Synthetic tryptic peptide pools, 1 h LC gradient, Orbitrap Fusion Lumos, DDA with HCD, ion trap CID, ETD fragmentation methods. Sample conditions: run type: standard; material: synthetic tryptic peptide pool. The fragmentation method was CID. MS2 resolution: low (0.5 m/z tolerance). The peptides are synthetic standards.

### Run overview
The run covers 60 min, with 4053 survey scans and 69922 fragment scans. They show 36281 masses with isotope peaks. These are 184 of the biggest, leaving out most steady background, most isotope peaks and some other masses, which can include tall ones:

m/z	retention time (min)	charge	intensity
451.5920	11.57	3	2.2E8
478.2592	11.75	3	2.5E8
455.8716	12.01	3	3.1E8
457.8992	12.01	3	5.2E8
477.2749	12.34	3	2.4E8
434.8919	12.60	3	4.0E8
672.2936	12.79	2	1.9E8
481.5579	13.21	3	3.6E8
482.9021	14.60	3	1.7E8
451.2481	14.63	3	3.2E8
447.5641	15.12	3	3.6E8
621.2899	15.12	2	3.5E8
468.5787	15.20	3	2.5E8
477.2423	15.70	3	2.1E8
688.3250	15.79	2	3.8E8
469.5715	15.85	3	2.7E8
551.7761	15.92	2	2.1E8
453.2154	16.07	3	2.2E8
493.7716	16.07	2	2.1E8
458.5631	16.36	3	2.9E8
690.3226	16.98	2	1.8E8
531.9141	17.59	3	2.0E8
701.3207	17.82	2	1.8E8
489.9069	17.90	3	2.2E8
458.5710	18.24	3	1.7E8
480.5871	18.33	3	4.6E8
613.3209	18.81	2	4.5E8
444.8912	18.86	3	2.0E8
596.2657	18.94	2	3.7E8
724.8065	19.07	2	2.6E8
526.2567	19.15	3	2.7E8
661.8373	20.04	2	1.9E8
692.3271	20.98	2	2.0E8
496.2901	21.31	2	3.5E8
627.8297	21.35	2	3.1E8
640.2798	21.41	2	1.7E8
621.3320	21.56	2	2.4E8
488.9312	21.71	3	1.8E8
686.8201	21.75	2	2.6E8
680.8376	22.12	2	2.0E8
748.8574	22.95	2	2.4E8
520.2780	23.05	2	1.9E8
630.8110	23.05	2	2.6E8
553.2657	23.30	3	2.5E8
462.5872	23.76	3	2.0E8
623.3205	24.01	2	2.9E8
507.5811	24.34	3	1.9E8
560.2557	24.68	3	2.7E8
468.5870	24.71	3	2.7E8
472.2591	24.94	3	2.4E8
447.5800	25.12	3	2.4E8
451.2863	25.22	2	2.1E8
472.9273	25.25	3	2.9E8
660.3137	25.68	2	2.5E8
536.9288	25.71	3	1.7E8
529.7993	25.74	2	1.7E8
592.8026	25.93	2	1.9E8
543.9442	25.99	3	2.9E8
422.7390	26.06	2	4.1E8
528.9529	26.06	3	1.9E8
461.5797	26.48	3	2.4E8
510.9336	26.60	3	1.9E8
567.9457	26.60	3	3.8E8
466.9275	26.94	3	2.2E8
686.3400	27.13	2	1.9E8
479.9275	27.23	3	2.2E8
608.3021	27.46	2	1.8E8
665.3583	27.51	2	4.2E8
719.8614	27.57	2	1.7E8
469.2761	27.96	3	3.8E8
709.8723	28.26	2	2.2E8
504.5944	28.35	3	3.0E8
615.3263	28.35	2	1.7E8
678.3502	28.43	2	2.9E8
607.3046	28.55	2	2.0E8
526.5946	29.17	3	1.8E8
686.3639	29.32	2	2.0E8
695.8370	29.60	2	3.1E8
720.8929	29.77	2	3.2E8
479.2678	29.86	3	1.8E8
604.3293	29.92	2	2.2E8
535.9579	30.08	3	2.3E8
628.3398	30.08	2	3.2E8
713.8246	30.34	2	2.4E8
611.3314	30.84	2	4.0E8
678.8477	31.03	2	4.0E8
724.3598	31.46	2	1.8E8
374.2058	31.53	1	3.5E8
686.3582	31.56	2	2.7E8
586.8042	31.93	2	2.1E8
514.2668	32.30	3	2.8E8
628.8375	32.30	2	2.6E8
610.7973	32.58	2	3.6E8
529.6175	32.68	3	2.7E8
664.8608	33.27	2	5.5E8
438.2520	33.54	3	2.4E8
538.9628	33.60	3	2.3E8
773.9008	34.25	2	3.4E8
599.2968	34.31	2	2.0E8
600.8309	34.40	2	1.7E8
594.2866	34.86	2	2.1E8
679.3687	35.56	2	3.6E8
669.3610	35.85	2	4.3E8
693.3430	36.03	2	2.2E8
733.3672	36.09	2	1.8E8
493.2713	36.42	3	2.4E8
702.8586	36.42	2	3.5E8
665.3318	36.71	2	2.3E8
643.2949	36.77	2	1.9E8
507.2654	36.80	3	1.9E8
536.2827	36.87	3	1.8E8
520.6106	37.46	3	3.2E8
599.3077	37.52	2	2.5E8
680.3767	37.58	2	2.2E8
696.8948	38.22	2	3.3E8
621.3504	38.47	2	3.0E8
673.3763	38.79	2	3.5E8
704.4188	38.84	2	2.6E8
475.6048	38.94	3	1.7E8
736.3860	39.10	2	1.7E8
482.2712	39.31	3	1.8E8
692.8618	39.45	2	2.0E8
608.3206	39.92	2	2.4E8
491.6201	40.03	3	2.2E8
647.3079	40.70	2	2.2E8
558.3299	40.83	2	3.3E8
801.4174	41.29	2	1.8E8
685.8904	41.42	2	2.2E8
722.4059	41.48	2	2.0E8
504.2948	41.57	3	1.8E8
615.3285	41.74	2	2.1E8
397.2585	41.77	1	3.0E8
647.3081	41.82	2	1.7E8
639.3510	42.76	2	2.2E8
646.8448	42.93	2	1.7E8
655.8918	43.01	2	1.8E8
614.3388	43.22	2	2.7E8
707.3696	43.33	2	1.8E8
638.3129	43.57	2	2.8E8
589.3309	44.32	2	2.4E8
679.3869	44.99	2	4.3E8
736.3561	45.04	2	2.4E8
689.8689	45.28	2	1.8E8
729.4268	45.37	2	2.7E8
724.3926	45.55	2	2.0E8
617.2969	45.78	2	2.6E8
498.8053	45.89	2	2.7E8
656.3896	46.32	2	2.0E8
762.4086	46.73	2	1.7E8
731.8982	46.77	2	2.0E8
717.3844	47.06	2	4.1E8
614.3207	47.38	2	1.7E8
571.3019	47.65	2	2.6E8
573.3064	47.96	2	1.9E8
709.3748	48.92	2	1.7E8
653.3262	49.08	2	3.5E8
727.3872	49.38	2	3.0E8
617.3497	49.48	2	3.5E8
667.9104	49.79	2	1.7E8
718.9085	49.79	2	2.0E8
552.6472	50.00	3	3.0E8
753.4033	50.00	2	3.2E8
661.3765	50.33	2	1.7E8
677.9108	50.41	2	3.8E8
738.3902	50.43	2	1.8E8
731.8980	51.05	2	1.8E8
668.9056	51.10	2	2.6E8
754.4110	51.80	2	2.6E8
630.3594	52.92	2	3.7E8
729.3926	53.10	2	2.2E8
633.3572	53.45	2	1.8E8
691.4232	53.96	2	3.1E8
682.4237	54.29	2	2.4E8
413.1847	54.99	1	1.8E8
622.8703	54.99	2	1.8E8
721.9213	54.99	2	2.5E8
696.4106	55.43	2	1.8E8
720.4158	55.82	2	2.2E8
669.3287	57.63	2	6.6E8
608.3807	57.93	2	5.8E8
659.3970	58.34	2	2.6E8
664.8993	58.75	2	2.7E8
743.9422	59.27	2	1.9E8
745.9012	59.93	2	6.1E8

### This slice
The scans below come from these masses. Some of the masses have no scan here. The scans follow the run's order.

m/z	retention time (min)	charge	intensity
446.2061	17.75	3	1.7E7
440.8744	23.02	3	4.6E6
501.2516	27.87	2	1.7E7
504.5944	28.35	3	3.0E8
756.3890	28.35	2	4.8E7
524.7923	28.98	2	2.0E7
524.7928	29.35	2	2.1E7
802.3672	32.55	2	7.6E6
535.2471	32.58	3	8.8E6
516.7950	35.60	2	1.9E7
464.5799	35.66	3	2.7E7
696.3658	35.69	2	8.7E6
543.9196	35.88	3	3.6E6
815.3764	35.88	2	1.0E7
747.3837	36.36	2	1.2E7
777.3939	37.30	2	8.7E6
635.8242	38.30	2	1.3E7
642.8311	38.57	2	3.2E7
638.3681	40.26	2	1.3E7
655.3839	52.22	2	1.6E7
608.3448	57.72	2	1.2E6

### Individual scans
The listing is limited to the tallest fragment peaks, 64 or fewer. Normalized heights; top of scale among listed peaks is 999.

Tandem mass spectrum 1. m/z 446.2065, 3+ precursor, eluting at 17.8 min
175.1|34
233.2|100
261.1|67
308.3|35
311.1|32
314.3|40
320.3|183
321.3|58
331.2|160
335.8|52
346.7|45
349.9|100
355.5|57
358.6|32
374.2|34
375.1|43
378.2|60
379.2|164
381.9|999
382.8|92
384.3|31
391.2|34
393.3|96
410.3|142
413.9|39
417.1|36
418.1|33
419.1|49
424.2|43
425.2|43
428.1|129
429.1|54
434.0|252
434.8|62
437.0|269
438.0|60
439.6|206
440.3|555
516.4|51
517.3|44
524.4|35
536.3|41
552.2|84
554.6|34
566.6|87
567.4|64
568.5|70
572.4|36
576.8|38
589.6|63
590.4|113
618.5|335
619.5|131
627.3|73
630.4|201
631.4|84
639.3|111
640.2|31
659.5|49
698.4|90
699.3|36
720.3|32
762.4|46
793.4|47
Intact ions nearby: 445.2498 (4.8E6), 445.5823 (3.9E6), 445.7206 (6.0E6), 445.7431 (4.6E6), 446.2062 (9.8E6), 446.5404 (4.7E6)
Match: ALHYAAASDM(+15.99)DR [0.99]
Peak identities: 175.1 is y1 | 437.0 is y3 | 552.2 is y4 | 639.3 is y5 | 320.3 is y5++ | 391.2 is y7++ | 576.8 is y10++ | 627.3 is b6 | 698.4 is b7 | 349.9 is b7++ | 393.3 is b8++ | 440.3 is precursor-H2O+++ | 438.0 is y3 iso1 | 640.2 is y5 iso1 | 699.3 is b7 iso1

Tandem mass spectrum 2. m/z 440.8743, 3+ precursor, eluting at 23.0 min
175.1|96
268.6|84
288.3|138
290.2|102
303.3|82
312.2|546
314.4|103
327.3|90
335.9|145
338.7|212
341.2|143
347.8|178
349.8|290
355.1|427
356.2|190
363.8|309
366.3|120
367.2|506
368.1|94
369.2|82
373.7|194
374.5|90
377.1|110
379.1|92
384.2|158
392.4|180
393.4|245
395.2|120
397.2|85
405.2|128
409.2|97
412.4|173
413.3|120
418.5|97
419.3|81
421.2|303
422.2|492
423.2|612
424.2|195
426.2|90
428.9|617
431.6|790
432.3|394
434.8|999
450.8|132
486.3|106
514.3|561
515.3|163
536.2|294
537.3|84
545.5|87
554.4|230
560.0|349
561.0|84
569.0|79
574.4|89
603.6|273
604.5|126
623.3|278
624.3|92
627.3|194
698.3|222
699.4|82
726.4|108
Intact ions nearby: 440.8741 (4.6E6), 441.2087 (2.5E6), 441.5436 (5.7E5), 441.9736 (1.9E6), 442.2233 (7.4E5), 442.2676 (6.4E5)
Against scan 1, the neutral mass is about 16.00 Da lighter. Shared peaks include scan 1's b6, b7, b7++, b8++ and y1. Shifted by that mass, divided by the ion's charge: that scan's y3 to 421.2, y4 to 536.2, y5 to 623.3, y5++ to 312.2, y10++ to 569.0.
Match: ALHYAAASDMDR [0.99]
Peak identities: 175.1 is y1 | 290.2 is y2 | 421.2 is y3 | 536.2 is y4 | 623.3 is y5 | 312.2 is y5++ | 347.8 is y6++ | 569.0 is y10++ | 627.3 is b6 | 314.4 is b6++ | 698.3 is b7 | 349.8 is b7++ | 393.4 is b8++ | 450.8 is b9++ | 434.8 is precursor-H2O+++ | 537.3 is y4 iso1 | 624.3 is y5 iso1 | 699.4 is b7 iso1

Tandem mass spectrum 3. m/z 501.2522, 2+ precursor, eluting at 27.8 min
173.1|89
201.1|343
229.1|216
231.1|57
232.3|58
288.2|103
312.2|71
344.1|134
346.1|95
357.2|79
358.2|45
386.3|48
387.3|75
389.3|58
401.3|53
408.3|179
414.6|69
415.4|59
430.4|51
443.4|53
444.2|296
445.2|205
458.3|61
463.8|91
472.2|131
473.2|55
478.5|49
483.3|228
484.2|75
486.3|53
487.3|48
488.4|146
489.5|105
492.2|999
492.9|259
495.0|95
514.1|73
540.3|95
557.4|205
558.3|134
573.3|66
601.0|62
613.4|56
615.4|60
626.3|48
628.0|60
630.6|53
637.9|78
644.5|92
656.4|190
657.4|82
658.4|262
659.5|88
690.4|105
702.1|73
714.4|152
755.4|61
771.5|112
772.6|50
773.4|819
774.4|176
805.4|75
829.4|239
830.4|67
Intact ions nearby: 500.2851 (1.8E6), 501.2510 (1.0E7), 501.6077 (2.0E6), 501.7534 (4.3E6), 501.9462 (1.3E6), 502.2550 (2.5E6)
Match: DIDTLRDPG [0.99]
Peak identities: 173.1 is y2 | 288.2 is y3 | 444.2 is y4 | 557.4 is y5 | 658.4 is y6 | 773.4 is y7 | 387.3 is y7++ | 229.1 is b2 | 344.1 is b3 | 714.4 is b6 | 829.4 is b7 | 463.8 is b8++ | 755.4 is y7-H2O | 201.1 is a2 | 540.3 is b5-H2O or y5-NH3 | 492.2 is precursor-H2O++ | 659.5 is y6 iso1 | 774.4 is y7 iso1 | 830.4 is b7 iso1

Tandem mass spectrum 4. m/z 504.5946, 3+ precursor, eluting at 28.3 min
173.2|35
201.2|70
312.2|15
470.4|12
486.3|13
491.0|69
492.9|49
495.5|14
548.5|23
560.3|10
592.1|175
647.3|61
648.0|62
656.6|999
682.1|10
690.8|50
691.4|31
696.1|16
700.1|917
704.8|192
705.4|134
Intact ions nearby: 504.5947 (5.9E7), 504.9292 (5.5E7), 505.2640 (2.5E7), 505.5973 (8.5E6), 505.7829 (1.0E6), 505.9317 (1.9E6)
Match: LSESDYEKLNVSK [0.99]
Peak identities: 491.0 is y8++ | 548.5 is y9++ | 592.1 is y10++ | 656.6 is y11++ | 700.1 is y12++ | 201.2 is b2 | 647.3 is y11-H2O++ | 690.8 is y12-H2O++ | 173.2 is a2

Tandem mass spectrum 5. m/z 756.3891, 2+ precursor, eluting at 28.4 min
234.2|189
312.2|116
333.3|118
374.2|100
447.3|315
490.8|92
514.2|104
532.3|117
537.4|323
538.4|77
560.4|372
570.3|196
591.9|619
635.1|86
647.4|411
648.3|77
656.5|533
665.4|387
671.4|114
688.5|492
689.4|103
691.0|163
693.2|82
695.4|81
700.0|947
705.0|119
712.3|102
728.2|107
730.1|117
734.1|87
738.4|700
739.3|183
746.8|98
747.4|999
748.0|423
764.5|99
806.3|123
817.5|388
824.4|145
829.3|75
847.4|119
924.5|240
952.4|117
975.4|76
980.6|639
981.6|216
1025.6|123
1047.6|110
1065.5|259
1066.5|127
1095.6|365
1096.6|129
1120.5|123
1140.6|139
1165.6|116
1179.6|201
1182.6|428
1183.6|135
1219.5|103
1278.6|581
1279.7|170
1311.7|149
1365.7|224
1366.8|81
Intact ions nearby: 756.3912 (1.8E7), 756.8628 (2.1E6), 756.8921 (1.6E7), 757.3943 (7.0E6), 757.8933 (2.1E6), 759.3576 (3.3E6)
Same neutral mass as scan 4, in a different charge state and at about the same time. Recurring here: scan 4's y8++, y10++, y11++ and y12++.
Match: LSESDYEKLNVSK [0.99]
Peak identities: 234.2 is y2 | 333.3 is y3 | 447.3 is y4 | 560.4 is y5 | 688.5 is y6 | 817.5 is y7 | 980.6 is y8 | 490.8 is y8++ | 1095.6 is y9 | 1182.6 is y10 | 591.9 is y10++ | 1311.7 is y11 | 656.5 is y11++ | 700.0 is y12++ | 532.3 is b5 | 695.4 is b6 | 824.4 is b7 | 952.4 is b8 | 1065.5 is b9 | 1179.6 is b10 | 1278.6 is b11 | 1365.7 is b12 | 671.4 is y6-NH3 | 1165.6 is y10-NH3 | 691.0 is y12-H2O++ | 312.2 is b3-H2O | 514.2 is b5-H2O | 806.3 is b7-H2O | 1047.6 is b9-H2O | 924.5 is a8 | 747.4 is precursor-H2O++ | 689.4 is y6 iso1 | 981.6 is y8 iso1 | 1066.5 is b9 iso1 | 1096.6 is y9 iso1 | 1183.6 is y10 iso1 | 1279.7 is b11 iso1 | 1366.8 is b12 iso1

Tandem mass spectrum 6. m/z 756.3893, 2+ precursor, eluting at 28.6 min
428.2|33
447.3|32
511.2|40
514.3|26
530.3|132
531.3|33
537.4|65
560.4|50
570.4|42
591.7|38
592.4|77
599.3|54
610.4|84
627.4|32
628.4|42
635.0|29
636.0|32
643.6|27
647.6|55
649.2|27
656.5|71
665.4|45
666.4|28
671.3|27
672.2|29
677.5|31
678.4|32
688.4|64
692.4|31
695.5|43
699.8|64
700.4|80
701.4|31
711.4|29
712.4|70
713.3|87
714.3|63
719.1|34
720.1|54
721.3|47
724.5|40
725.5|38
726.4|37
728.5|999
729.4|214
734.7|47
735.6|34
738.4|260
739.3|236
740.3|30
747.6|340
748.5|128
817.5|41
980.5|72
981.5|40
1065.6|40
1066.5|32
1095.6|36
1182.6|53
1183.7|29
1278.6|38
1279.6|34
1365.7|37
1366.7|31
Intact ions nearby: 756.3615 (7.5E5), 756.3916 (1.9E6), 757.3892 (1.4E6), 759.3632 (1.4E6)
Same precursor as scan 5 and at about the same time. Recurring here: scan 5's b12, y4, y5, y6, y7, y8, y9 and y10.
Match: LSESDYEKLNVSK [0.99]
Peak identities: 447.3 is y4 | 560.4 is y5 | 688.4 is y6 | 817.5 is y7 | 980.5 is y8 | 1095.6 is y9 | 1182.6 is y10 | 695.5 is b6 | 1065.6 is b9 | 1278.6 is b11 | 1365.7 is b12 | 514.3 is b5-H2O | 747.6 is precursor-H2O++ | 981.5 is y8 iso1 | 1066.5 is b9 iso1 | 1183.7 is y10 iso1 | 1279.6 is b11 iso1 | 1366.7 is b12 iso1

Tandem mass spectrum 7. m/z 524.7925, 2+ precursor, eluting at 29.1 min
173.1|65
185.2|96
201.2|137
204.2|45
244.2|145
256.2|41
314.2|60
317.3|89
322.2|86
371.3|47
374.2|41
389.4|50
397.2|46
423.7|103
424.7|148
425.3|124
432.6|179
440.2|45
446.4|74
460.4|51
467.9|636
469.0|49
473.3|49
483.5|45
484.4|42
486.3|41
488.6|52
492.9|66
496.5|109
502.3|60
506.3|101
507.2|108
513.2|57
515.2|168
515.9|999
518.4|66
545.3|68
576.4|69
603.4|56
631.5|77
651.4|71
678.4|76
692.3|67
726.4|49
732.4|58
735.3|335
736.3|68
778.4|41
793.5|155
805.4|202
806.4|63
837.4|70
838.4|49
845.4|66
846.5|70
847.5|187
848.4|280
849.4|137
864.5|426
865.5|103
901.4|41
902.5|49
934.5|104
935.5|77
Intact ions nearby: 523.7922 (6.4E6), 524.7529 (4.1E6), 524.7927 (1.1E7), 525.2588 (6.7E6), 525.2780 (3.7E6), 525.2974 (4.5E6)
Match: LAATM(+15.99)VELGK [0.99]
Peak identities: 204.2 is y2 | 317.3 is y3 | 446.4 is y4 | 545.3 is y5 | 692.3 is y6 | 793.5 is y7 | 864.5 is y8 | 185.2 is b2 | 256.2 is b3 | 603.4 is b6 | 732.4 is b7 | 845.4 is b8 | 902.5 is b9 | 846.5 is y8-H2O | 847.5 is y8-NH3 | 486.3 is b5-H2O | 515.9 is precursor-H2O++ | 865.5 is y8 iso1

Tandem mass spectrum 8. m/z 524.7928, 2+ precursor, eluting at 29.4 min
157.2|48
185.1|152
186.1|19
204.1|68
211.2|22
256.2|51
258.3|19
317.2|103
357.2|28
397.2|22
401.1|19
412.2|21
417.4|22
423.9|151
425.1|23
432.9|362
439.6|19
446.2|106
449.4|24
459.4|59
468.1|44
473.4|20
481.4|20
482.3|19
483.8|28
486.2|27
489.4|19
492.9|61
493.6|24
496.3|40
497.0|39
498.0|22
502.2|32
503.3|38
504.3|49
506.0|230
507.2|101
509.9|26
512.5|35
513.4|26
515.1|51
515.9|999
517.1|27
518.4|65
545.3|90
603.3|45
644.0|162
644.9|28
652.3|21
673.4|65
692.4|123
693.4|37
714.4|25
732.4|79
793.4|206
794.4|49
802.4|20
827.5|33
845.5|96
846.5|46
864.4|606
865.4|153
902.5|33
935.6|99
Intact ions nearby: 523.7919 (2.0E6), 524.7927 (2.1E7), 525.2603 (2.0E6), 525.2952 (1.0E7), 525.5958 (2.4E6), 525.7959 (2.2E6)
Same precursor as scan 7 and at about the same time. Recurring here: scan 7's b9, y2, y3, y4, y5, y6, y7 and y8.
Match: LAATM(+15.99)VELGK [0.99]
Peak identities: 204.1 is y2 | 317.2 is y3 | 446.2 is y4 | 545.3 is y5 | 692.4 is y6 | 793.4 is y7 | 397.2 is y7++ | 864.4 is y8 | 432.9 is y8++ | 935.6 is y9 | 185.1 is b2 | 256.2 is b3 | 357.2 is b4 | 504.3 is b5 | 603.3 is b6 | 732.4 is b7 | 845.5 is b8 | 902.5 is b9 | 423.9 is y8-H2O++ | 486.2 is b5-H2O | 714.4 is b7-H2O | 827.5 is b8-H2O | 157.2 is a2 | 515.9 is precursor-H2O++ | 693.4 is y6 iso1 | 794.4 is y7 iso1 | 865.4 is y8 iso1

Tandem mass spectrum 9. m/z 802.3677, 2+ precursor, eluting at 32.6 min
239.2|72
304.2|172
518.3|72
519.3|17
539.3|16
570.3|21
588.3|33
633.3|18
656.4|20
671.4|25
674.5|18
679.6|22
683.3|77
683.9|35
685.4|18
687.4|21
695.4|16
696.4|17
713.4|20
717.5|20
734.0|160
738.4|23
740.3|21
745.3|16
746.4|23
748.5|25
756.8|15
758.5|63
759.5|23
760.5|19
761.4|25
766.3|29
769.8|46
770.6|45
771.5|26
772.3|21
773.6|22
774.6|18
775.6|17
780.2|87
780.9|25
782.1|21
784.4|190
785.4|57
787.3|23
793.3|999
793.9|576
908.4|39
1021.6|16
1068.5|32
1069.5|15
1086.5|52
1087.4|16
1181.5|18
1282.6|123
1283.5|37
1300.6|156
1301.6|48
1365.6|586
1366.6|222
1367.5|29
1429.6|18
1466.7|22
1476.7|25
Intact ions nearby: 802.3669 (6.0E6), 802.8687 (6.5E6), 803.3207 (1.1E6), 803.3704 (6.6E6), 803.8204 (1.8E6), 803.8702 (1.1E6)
Match: HTPSC(+57.02)LFQDVDER [0.99]
Peak identities: 304.2 is y2 | 518.3 is y4 | 633.3 is y5 | 761.4 is y6 | 908.4 is y7 | 1365.6 is y11 | 683.3 is y11++ | 1466.7 is y12 | 734.0 is y12++ | 239.2 is b2 | 696.4 is b6 | 1086.5 is b9 | 1300.6 is b11 | 1429.6 is b12 | 1068.5 is b9-H2O | 1282.6 is b11-H2O | 793.3 is precursor-H2O++ | 519.3 is y4 iso1 | 1087.4 is b9 iso1 | 1301.6 is b11 iso1 | 1366.6 is y11 iso1

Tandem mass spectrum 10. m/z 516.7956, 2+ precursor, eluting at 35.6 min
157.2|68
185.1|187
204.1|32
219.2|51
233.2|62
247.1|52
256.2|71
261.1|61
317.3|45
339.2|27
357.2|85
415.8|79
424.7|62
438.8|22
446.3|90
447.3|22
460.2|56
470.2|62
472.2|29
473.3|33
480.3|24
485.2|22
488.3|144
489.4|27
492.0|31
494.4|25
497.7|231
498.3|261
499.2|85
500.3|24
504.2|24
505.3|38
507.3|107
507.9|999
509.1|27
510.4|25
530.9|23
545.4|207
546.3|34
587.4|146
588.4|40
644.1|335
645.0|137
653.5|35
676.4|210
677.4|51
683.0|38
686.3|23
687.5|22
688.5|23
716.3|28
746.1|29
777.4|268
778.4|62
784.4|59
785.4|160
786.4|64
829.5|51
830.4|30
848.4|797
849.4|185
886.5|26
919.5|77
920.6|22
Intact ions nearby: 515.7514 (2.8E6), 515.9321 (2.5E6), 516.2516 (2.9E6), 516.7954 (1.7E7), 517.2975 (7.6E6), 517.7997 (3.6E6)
Against scan 7, the neutral mass is about 15.99 Da lighter. The peaks in common include that scan's b2, b3, y2, y3, y4 and y5. Moved by the same mass: scan 7's b6 to 587.4, b7 to 716.3, b8 to 829.5, b9 to 886.5, y6 to 676.4.
Match: LAATMVELGK [0.99]
Peak identities: 204.1 is y2 | 317.3 is y3 | 446.3 is y4 | 545.4 is y5 | 676.4 is y6 | 777.4 is y7 | 848.4 is y8 | 919.5 is y9 | 185.1 is b2 | 256.2 is b3 | 357.2 is b4 | 488.3 is b5 | 587.4 is b6 | 716.3 is b7 | 829.5 is b8 | 886.5 is b9 | 339.2 is b4-H2O | 470.2 is b5-H2O | 157.2 is a2 | 507.9 is precursor-H2O++ | 447.3 is y4 iso1 | 489.4 is b5 iso1 | 546.3 is y5 iso1 | 588.4 is b6 iso1 | 677.4 is y6 iso1 | 778.4 is y7 iso1 | 849.4 is y8 iso1 | 920.6 is y9 iso1

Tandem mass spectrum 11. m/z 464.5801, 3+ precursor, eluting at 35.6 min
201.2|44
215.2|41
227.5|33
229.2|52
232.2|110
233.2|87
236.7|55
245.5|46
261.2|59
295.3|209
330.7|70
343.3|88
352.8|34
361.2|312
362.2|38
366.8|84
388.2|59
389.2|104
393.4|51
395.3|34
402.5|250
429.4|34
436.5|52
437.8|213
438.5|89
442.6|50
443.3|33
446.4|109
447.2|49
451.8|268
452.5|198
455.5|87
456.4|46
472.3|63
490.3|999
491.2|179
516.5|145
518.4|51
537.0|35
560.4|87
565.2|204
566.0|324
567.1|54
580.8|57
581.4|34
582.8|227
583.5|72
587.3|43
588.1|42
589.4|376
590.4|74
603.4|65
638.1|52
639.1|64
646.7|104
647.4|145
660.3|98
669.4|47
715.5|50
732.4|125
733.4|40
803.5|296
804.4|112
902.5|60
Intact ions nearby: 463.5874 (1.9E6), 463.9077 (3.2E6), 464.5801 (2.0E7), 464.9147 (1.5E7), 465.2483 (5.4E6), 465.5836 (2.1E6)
Match: VDKLFEAVEEGR [0.99]
Peak identities: 232.2 is y2 | 361.2 is y3 | 490.3 is y4 | 295.3 is y5++ | 660.3 is y6 | 330.7 is y6++ | 395.3 is y7++ | 646.7 is y11++ | 343.3 is b3 | 603.4 is b5 | 732.4 is b6 | 366.8 is b6++ | 803.5 is b7 | 402.5 is b7++ | 902.5 is b8 | 451.8 is b8++ | 516.5 is b9++ | 472.3 is y4-H2O | 589.4 is y5 or y10++ | 362.2 is y3 iso1 | 491.2 is y4 iso1 | 733.4 is b6 iso1 | 804.4 is b7 iso1

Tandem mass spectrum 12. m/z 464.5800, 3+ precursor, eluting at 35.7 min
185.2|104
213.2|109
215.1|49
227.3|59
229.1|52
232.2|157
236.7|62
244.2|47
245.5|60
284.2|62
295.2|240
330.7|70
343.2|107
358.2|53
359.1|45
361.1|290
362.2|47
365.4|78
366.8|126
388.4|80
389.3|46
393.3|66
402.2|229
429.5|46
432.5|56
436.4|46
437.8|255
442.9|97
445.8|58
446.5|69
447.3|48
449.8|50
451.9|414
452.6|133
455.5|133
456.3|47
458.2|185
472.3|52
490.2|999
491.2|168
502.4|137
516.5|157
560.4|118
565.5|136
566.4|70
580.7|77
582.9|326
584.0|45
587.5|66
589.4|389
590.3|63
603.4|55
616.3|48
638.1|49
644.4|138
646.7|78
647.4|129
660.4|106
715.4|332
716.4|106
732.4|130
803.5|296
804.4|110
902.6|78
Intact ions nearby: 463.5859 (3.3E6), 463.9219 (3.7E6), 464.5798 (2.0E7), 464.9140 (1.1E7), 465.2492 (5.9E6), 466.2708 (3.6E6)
Same precursor as scan 11 and at about the same time. Recurring here: scan 11's b8, b8++, y2, y3, y4, y5++, y6 and y6++.
Match: VDKLFEAVEEGR [0.99]
Peak identities: 232.2 is y2 | 361.1 is y3 | 490.2 is y4 | 295.2 is y5++ | 660.4 is y6 | 330.7 is y6++ | 343.2 is b3 | 603.4 is b5 | 732.4 is b6 | 366.8 is b6++ | 803.5 is b7 | 402.2 is b7++ | 902.6 is b8 | 451.9 is b8++ | 472.3 is y4-H2O | 442.9 is b8-H2O++ | 516.5 is b9++ or y9-H2O++ | 589.4 is y5 or y10++ | 362.2 is y3 iso1 | 491.2 is y4 iso1 | 804.4 is b7 iso1

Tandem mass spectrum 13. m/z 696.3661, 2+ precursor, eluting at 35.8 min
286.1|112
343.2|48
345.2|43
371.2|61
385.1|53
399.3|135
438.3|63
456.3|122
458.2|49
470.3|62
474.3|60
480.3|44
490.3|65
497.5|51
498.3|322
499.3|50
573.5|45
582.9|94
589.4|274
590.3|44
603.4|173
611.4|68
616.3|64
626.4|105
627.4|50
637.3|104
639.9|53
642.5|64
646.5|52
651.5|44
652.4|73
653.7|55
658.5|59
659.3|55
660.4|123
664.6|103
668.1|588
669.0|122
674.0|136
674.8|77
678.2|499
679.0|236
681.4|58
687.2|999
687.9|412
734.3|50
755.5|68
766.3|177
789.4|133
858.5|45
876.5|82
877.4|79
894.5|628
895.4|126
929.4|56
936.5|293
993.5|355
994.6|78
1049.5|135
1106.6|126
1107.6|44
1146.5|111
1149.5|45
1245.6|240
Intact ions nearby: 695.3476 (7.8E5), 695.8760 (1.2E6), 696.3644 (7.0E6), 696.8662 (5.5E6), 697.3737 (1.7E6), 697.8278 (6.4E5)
The same neutral mass as scan 12, in a different charge state and at about the same time. The peaks in common include scan 12's b5, y4 and y6.
Match: VDKLFEAVEEGR [0.99]
Peak identities: 490.3 is y4 | 589.4 is y5 | 660.4 is y6 | 789.4 is y7 | 936.5 is y8 | 1049.5 is y9 | 456.3 is b4 | 603.4 is b5 | 642.5 is y6-H2O | 438.3 is b4-H2O | 687.2 is precursor-H2O++ | 590.3 is y5 iso1

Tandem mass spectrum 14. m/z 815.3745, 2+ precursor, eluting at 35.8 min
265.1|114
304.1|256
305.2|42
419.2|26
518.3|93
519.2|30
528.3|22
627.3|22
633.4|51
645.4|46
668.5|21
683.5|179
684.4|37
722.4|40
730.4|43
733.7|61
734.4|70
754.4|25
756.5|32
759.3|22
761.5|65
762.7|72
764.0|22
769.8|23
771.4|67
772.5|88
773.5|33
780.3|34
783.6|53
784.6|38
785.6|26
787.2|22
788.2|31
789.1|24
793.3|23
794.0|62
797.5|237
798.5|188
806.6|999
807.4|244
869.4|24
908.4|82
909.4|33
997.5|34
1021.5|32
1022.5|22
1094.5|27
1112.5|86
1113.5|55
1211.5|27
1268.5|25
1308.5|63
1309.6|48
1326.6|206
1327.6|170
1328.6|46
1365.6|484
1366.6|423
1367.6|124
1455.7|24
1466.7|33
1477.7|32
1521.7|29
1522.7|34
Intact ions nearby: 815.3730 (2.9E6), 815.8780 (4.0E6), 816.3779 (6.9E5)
Against scan 9, the neutral mass is about 26.01 Da heavier. Shared peaks include scan 9's y2, y4, y5, y6, y7, y11, y11++ and y12. Moved by the same mass: that scan's b2 to 265.1, b6 to 722.4, b9 to 1112.5, b11 to 1326.6, b12 to 1455.7.
Match: (+26.02)-HTPSC(+57.02)LFQDVDER [0.85]
Peak identities: 304.1 is y2 | 419.2 is y3 | 518.3 is y4 | 633.4 is y5 | 761.5 is y6 | 908.4 is y7 | 1021.5 is y8 | 1268.5 is y10 | 1365.6 is y11 | 683.5 is y11++ | 1466.7 is y12 | 265.1 is b2 | 722.4 is b6 | 869.4 is b7 | 997.5 is b8 | 1112.5 is b9 | 1211.5 is b10 | 1326.6 is b11 | 1455.7 is b12 | 1094.5 is b9-H2O | 1308.5 is b11-H2O | 806.6 is precursor-H2O++ | 519.2 is y4 iso1 | 909.4 is y7 iso1 | 1022.5 is y8 iso1 | 1113.5 is b9 iso1 | 1327.6 is b11 iso1 | 1366.6 is y11 iso1

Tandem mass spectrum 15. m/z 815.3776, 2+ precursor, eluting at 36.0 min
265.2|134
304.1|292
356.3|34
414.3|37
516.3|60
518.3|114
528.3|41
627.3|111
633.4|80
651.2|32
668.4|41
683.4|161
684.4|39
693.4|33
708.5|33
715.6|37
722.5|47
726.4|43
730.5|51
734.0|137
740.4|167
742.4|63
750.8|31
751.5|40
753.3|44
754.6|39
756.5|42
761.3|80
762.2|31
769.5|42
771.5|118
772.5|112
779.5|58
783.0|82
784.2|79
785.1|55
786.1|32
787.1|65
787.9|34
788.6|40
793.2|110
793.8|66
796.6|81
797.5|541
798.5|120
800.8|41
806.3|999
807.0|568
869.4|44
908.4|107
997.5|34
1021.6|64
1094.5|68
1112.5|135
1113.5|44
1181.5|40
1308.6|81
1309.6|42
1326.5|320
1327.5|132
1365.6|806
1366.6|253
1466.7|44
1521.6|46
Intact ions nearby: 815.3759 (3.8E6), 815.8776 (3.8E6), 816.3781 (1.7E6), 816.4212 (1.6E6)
Same precursor as scan 14 and at about the same time. Shared peaks include that scan's y4, y5, y6, y7, y8, y11, y11++ and y12.
Match: (+26.02)-HTPSC(+57.02)LFQDVDER [0.85]
Peak identities: 304.1 is y2 | 518.3 is y4 | 633.4 is y5 | 761.3 is y6 | 908.4 is y7 | 1021.6 is y8 | 1181.5 is y9 | 1365.6 is y11 | 683.4 is y11++ | 1466.7 is y12 | 734.0 is y12++ | 265.2 is b2 | 869.4 is b7 | 997.5 is b8 | 1112.5 is b9 | 1326.5 is b11 | 1094.5 is b9-H2O | 1308.6 is b11-H2O | 806.3 is precursor-H2O++ | 762.2 is y6 iso1 | 1113.5 is b9 iso1 | 1327.5 is b11 iso1 | 1366.6 is y11 iso1

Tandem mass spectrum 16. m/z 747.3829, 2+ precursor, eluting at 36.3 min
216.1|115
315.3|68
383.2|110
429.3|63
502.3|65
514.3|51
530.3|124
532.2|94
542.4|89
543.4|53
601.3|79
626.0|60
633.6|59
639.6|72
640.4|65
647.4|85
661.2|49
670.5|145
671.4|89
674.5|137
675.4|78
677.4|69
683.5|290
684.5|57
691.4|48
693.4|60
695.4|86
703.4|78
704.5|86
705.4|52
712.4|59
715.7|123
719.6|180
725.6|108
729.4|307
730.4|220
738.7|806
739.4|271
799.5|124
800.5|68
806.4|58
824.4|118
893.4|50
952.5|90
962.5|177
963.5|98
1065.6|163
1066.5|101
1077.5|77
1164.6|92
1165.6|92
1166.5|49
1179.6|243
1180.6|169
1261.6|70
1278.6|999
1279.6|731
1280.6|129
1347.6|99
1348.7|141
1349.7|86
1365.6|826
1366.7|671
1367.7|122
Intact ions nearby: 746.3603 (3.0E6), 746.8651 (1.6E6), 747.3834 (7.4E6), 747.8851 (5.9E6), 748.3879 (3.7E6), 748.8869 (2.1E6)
Match: unidentified

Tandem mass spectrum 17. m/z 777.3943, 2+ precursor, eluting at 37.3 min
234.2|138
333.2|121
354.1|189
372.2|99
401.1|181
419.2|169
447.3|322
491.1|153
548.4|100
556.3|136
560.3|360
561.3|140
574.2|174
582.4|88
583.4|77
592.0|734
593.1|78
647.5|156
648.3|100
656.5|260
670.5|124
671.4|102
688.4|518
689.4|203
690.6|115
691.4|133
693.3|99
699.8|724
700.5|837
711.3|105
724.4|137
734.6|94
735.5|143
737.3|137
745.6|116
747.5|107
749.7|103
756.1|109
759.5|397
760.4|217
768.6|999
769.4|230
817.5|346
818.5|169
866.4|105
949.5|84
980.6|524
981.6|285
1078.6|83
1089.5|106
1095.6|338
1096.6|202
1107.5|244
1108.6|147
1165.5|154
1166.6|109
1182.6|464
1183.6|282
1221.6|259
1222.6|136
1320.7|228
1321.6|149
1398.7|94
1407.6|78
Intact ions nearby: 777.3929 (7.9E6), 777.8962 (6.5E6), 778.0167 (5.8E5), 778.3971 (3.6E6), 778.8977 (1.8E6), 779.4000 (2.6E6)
Compared with scan 6, this peptide measures about 42.01 Da heavier. Recurring here: scan 6's y4, y5, y6, y7, y8, y9 and y10. Moved by the same mass: that scan's b6 to 737.3, b9 to 1107.5, b11 to 1320.7, b12 to 1407.6.
Match: (+42.01)-LSESDYEKLNVSK [0.90]
Peak identities: 234.2 is y2 | 333.2 is y3 | 447.3 is y4 | 560.3 is y5 | 688.4 is y6 | 817.5 is y7 | 980.6 is y8 | 491.1 is y8++ | 1095.6 is y9 | 548.4 is y9++ | 1182.6 is y10 | 592.0 is y10++ | 656.5 is y11++ | 1398.7 is y12 | 699.8 is y12++ | 372.2 is b3 | 574.2 is b5 | 737.3 is b6 | 866.4 is b7 | 1107.5 is b9 | 1221.6 is b10 | 1320.7 is b11 | 1407.6 is b12 | 1078.6 is y9-NH3 | 354.1 is b3-H2O | 556.3 is b5-H2O | 1089.5 is b9-H2O | 768.6 is precursor-H2O++ | 561.3 is y5 iso1 | 689.4 is y6 iso1 | 818.5 is y7 iso1 | 981.6 is y8 iso1 | 1096.6 is y9 iso1 | 1108.6 is b9 iso1 | 1183.6 is y10 iso1 | 1222.6 is b10 iso1 | 1321.6 is b11 iso1

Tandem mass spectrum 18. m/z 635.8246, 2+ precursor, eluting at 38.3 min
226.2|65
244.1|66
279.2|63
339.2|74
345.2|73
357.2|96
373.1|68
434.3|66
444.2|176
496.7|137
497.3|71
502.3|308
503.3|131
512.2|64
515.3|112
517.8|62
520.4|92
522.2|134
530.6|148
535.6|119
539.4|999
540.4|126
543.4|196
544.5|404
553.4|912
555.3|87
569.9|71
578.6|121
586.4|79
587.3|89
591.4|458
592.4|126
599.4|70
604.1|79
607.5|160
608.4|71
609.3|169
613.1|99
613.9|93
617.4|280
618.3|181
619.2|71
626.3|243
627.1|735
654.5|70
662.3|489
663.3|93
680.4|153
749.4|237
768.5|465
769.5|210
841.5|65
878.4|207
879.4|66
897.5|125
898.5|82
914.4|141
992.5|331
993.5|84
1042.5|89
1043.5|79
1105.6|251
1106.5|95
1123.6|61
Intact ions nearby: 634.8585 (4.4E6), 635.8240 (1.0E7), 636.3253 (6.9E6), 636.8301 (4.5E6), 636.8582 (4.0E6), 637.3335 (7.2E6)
Match: LDKYAASENIF [0.99]
Peak identities: 279.2 is y2 | 522.2 is y4 | 609.3 is y5 | 680.4 is y6 | 914.4 is y8 | 1042.5 is y9 | 357.2 is b3 | 520.4 is b4 | 591.4 is b5 | 662.3 is b6 | 749.4 is b7 | 878.4 is b8 | 992.5 is b9 | 1105.6 is b10 | 553.4 is b10++ | 339.2 is b3-H2O | 502.3 is b4-H2O | 627.1 is precursor-H2O++ | 592.4 is b5 iso1 | 879.4 is b8 iso1 | 993.5 is b9 iso1 | 1106.5 is b10 iso1

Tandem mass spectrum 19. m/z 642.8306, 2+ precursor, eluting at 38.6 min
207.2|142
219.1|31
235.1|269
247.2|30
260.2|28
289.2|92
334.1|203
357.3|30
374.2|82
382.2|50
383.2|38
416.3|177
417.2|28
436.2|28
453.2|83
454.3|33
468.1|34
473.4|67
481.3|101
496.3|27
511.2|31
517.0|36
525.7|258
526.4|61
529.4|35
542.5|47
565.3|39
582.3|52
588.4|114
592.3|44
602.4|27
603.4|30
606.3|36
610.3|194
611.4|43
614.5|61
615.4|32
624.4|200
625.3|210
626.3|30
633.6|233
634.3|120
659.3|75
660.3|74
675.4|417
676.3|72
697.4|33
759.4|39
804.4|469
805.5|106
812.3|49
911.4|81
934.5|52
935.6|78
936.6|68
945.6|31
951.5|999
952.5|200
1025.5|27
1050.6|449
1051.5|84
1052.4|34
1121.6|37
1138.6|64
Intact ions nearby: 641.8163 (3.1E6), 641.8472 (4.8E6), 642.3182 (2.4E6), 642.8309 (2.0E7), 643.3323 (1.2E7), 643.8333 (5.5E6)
Match: YAVFESDVNLK [0.99]
Peak identities: 260.2 is y2 | 374.2 is y3 | 473.4 is y4 | 588.4 is y5 | 675.4 is y6 | 804.4 is y7 | 951.5 is y8 | 1050.6 is y9 | 525.7 is y9++ | 235.1 is b2 | 334.1 is b3 | 481.3 is b4 | 610.3 is b5 | 697.4 is b6 | 812.3 is b7 | 911.4 is b8 | 1025.5 is b9 | 1138.6 is b10 | 357.3 is y3-NH3 | 934.5 is y8-NH3 | 592.3 is b5-H2O | 207.2 is a2 | 453.2 is a4 | 582.3 is a5 | 633.6 is precursor-H2O++ | 611.4 is b5 iso1 | 676.3 is y6 iso1 | 805.5 is y7 iso1 | 952.5 is y8 iso1 | 1051.5 is y9 iso1

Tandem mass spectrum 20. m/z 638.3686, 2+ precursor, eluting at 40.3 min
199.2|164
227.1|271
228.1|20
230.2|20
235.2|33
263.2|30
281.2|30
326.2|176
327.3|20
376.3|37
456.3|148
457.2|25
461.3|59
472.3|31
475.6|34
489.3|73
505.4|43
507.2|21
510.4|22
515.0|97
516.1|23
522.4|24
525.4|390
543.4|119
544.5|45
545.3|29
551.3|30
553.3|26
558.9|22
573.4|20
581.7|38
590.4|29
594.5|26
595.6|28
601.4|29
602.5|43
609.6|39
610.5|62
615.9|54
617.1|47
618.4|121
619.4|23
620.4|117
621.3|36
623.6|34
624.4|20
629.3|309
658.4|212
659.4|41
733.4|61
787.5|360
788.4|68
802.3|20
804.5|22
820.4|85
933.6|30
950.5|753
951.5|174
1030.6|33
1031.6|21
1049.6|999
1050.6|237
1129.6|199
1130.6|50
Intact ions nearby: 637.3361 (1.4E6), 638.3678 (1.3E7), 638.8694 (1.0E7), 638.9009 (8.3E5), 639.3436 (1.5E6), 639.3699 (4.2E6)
Match: LIVYEDSPLVK [0.99]
Peak identities: 456.3 is y4 | 543.4 is y5 | 658.4 is y6 | 787.5 is y7 | 950.5 is y8 | 1049.6 is y9 | 525.4 is y9++ | 227.1 is b2 | 326.2 is b3 | 489.3 is b4 | 618.4 is b5 | 733.4 is b6 | 820.4 is b7 | 1030.6 is b9 | 1129.6 is b10 | 802.3 is b7-H2O | 199.2 is a2 | 461.3 is a4 | 590.4 is a5 | 629.3 is precursor-H2O++ | 457.2 is y4 iso1 | 544.5 is y5 iso1 | 619.4 is b5 iso1 | 659.4 is y6 iso1 | 788.4 is y7 iso1 | 951.5 is y8 iso1 | 1050.6 is y9 iso1 | 1130.6 is b10 iso1

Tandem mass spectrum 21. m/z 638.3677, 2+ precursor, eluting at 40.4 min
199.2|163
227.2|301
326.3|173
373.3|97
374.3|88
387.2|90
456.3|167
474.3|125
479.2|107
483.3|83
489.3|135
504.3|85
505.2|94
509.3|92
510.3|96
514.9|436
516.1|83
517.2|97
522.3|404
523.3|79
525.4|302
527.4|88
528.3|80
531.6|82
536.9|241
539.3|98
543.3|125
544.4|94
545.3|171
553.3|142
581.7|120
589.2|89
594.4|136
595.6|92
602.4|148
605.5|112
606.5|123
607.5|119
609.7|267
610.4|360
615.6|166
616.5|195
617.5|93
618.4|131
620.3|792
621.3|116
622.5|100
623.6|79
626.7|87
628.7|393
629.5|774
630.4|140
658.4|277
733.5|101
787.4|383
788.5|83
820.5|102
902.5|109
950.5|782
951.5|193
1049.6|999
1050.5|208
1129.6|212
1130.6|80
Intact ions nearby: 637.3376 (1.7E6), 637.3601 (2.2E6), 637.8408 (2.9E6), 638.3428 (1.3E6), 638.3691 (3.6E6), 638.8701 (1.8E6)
The same precursor as scan 20 and at about the same time. Recurring here: that scan's b10, y4, y5, y6, y7, y8, y9 and y9++.
Match: LIVYEDSPLVK [0.99]
Peak identities: 456.3 is y4 | 543.3 is y5 | 658.4 is y6 | 787.4 is y7 | 950.5 is y8 | 1049.6 is y9 | 525.4 is y9++ | 227.2 is b2 | 326.3 is b3 | 489.3 is b4 | 618.4 is b5 | 733.5 is b6 | 820.5 is b7 | 1129.6 is b10 | 199.2 is a2 | 629.5 is precursor-H2O++ | 788.5 is y7 iso1 | 951.5 is y8 iso1 | 1050.5 is y9 iso1 | 1130.6 is b10 iso1

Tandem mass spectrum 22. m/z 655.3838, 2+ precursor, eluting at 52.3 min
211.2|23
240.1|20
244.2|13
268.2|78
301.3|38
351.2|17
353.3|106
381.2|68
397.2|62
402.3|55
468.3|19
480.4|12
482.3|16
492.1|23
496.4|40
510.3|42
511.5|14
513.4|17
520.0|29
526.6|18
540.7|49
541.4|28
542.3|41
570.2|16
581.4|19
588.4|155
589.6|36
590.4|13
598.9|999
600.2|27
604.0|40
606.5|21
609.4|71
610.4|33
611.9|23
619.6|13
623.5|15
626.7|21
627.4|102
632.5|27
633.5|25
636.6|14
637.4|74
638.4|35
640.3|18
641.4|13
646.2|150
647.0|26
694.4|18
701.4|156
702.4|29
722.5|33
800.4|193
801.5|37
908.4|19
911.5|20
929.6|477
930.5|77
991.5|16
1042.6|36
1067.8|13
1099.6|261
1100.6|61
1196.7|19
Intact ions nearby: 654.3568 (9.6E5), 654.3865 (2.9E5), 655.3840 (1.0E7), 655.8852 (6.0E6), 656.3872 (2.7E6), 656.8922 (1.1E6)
Match: LPGIEVLWTGPK [0.99]
Peak identities: 244.2 is y2 | 301.3 is y3 | 402.3 is y4 | 588.4 is y5 | 701.4 is y6 | 800.4 is y7 | 929.6 is y8 | 1042.6 is y9 | 1099.6 is y10 | 598.9 is y11++ | 211.2 is b2 | 268.2 is b3 | 381.2 is b4 | 510.3 is b5 | 609.4 is b6 | 722.5 is b7 | 911.5 is y8-H2O | 353.3 is a4 | 646.2 is precursor-H2O++ | 610.4 is b6 iso1 | 702.4 is y6 iso1 | 801.5 is y7 iso1 | 930.5 is y8 iso1 | 1100.6 is y10 iso1

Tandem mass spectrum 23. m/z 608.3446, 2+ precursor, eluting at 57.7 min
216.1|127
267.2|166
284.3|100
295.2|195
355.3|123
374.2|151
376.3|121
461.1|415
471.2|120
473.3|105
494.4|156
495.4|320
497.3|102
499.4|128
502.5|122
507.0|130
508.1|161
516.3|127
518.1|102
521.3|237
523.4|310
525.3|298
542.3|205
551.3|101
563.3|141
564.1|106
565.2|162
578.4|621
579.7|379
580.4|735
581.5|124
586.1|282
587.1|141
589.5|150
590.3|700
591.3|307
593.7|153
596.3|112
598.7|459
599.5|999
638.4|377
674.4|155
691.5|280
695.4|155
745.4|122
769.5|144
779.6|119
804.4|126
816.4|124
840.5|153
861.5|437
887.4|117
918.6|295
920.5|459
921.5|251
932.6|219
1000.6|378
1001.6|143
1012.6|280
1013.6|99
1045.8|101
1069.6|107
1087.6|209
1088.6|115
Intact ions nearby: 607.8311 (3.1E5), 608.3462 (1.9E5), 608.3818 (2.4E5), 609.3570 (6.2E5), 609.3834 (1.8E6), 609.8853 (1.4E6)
Match: DFLAGGIAAAIS(-18.01)K [0.75]
Peak identities: 216.1 is y2 | 471.2 is y5 | 542.3 is y6 | 769.5 is y9 | 840.5 is y10 | 376.3 is b3 | 674.4 is b7 | 745.4 is b8 | 816.4 is b9 | 887.4 is b10 | 1000.6 is b11 | 1069.6 is b12 | 525.3 is y6-NH3 | 695.4 is y8-NH3 | 599.5 is precursor-H2O++ | 1001.6 is b11 iso1

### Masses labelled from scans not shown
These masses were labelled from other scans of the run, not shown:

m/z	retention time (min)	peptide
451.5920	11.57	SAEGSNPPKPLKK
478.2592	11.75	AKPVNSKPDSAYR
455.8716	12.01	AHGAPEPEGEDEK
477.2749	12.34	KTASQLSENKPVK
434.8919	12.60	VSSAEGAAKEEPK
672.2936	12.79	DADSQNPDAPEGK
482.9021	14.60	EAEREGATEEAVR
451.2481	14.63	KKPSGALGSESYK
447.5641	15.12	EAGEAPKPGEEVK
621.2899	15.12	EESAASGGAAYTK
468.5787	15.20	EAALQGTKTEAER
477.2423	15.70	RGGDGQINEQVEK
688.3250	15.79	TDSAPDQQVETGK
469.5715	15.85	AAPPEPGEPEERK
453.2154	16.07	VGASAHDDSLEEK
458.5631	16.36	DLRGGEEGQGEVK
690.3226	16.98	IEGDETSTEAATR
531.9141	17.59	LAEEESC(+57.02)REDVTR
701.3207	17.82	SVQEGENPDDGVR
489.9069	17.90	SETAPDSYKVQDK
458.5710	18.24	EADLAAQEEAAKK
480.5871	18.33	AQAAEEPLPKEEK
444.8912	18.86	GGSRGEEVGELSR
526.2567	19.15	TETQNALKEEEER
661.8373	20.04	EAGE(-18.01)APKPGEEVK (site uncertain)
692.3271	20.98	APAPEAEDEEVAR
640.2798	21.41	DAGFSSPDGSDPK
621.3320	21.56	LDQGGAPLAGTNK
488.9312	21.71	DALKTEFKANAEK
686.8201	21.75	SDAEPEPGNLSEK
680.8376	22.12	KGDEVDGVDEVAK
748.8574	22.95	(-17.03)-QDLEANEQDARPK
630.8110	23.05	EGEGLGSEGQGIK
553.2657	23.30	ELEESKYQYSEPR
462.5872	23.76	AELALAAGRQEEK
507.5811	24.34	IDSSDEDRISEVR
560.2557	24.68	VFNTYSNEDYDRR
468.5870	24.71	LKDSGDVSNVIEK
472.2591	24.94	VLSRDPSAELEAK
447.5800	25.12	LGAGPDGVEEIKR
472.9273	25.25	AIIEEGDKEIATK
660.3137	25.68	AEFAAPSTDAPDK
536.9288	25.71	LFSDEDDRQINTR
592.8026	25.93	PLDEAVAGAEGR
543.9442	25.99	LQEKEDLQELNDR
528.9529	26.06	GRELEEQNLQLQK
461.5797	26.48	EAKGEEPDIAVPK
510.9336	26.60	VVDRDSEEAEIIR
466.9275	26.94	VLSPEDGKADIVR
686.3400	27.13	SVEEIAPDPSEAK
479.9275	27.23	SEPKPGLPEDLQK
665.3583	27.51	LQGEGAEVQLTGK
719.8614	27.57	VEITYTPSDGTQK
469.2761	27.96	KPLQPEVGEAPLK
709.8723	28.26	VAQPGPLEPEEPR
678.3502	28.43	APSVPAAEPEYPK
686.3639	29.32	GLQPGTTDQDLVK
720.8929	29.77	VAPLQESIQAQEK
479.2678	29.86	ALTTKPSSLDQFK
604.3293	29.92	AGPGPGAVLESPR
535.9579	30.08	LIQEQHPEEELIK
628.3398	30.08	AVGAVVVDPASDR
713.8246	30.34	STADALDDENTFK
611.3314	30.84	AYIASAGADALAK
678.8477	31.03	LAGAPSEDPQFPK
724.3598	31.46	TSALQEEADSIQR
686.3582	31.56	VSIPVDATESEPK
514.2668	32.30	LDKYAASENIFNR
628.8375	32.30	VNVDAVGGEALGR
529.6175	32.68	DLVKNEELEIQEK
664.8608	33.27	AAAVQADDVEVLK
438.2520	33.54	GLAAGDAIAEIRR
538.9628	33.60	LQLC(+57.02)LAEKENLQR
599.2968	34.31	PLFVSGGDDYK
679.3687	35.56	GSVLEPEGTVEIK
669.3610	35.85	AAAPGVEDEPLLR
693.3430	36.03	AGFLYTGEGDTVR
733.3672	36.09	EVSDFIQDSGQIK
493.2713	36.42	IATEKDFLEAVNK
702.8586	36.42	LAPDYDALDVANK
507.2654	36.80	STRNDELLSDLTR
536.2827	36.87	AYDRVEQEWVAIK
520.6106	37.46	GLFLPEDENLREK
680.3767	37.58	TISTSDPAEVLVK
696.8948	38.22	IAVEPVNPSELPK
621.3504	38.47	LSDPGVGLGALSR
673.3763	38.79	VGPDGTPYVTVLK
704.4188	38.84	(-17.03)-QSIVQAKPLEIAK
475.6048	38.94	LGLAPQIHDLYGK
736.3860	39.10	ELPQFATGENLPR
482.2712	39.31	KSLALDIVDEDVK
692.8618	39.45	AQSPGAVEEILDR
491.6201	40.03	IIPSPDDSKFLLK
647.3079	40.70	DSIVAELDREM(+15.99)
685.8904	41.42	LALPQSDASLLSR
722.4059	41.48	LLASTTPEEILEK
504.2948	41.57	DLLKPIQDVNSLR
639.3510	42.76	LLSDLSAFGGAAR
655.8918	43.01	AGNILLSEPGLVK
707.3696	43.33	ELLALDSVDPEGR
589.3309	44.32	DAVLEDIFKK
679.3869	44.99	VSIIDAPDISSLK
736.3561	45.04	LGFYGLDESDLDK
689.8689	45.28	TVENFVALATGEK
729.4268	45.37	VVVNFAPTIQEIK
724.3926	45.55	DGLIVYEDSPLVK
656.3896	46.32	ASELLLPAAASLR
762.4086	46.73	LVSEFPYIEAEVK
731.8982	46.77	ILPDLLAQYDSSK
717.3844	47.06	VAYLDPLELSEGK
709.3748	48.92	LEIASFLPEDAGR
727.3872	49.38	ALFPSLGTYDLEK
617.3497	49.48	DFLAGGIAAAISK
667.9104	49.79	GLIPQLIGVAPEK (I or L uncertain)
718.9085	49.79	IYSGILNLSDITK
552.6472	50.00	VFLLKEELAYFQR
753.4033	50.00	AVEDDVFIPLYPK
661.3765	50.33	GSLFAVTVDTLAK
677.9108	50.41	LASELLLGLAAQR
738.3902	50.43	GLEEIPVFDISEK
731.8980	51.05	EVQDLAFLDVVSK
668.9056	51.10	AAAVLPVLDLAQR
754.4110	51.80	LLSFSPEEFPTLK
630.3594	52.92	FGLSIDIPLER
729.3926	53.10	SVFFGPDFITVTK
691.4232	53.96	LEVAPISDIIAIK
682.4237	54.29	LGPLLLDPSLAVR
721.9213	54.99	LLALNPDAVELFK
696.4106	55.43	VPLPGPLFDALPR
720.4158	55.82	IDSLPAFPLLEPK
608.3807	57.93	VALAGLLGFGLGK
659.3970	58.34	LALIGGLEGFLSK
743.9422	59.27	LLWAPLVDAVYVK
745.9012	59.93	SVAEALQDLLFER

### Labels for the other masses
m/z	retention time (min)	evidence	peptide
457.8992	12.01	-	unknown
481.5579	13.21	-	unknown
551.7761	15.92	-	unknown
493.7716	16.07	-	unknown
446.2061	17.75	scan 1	ALHYAAASDM(+15.99)DR
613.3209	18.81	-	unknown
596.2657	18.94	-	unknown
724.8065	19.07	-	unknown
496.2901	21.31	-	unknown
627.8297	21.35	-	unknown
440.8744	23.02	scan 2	ALHYAAASDMDR
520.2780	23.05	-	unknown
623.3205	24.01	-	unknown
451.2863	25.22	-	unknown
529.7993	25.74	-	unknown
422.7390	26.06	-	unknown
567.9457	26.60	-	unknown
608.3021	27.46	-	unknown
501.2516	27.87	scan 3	DIDTLRDPG
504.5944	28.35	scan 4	LSESDYEKLNVSK
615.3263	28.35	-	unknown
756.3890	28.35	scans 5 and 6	LSESDYEKLNVSK
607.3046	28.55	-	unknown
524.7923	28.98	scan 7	LAATM(+15.99)VELGK
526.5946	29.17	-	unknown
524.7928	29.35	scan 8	LAATM(+15.99)VELGK
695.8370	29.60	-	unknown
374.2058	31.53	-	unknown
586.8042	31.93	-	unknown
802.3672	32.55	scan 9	HTPSC(+57.02)LFQDVDER
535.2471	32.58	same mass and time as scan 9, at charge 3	HTPSC(+57.02)LFQDVDER
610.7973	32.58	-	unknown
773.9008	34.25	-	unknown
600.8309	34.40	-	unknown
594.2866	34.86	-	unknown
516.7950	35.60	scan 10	LAATMVELGK
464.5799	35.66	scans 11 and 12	VDKLFEAVEEGR
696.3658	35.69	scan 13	VDKLFEAVEEGR
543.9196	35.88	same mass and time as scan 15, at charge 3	(+26.02)-HTPSC(+57.02)LFQDVDER
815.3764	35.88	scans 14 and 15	(+26.02)-HTPSC(+57.02)LFQDVDER
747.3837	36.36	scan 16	unknown
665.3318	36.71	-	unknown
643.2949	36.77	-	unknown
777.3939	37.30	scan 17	(+42.01)-LSESDYEKLNVSK
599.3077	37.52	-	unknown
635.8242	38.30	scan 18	LDKYAASENIF
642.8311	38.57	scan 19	YAVFESDVNLK
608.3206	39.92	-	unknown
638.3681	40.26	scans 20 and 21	LIVYEDSPLVK
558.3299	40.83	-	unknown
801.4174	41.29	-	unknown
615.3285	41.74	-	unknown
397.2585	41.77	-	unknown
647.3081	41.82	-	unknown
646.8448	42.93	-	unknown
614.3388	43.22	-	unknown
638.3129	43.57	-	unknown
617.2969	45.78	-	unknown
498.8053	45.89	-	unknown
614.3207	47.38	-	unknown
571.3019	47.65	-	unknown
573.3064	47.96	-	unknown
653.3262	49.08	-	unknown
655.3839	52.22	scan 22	LPGIEVLWTGPK
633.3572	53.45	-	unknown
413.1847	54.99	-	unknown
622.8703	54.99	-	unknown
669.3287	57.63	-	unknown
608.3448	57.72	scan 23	DFLAGGIAAAIS(-18.01)K (uncertain)
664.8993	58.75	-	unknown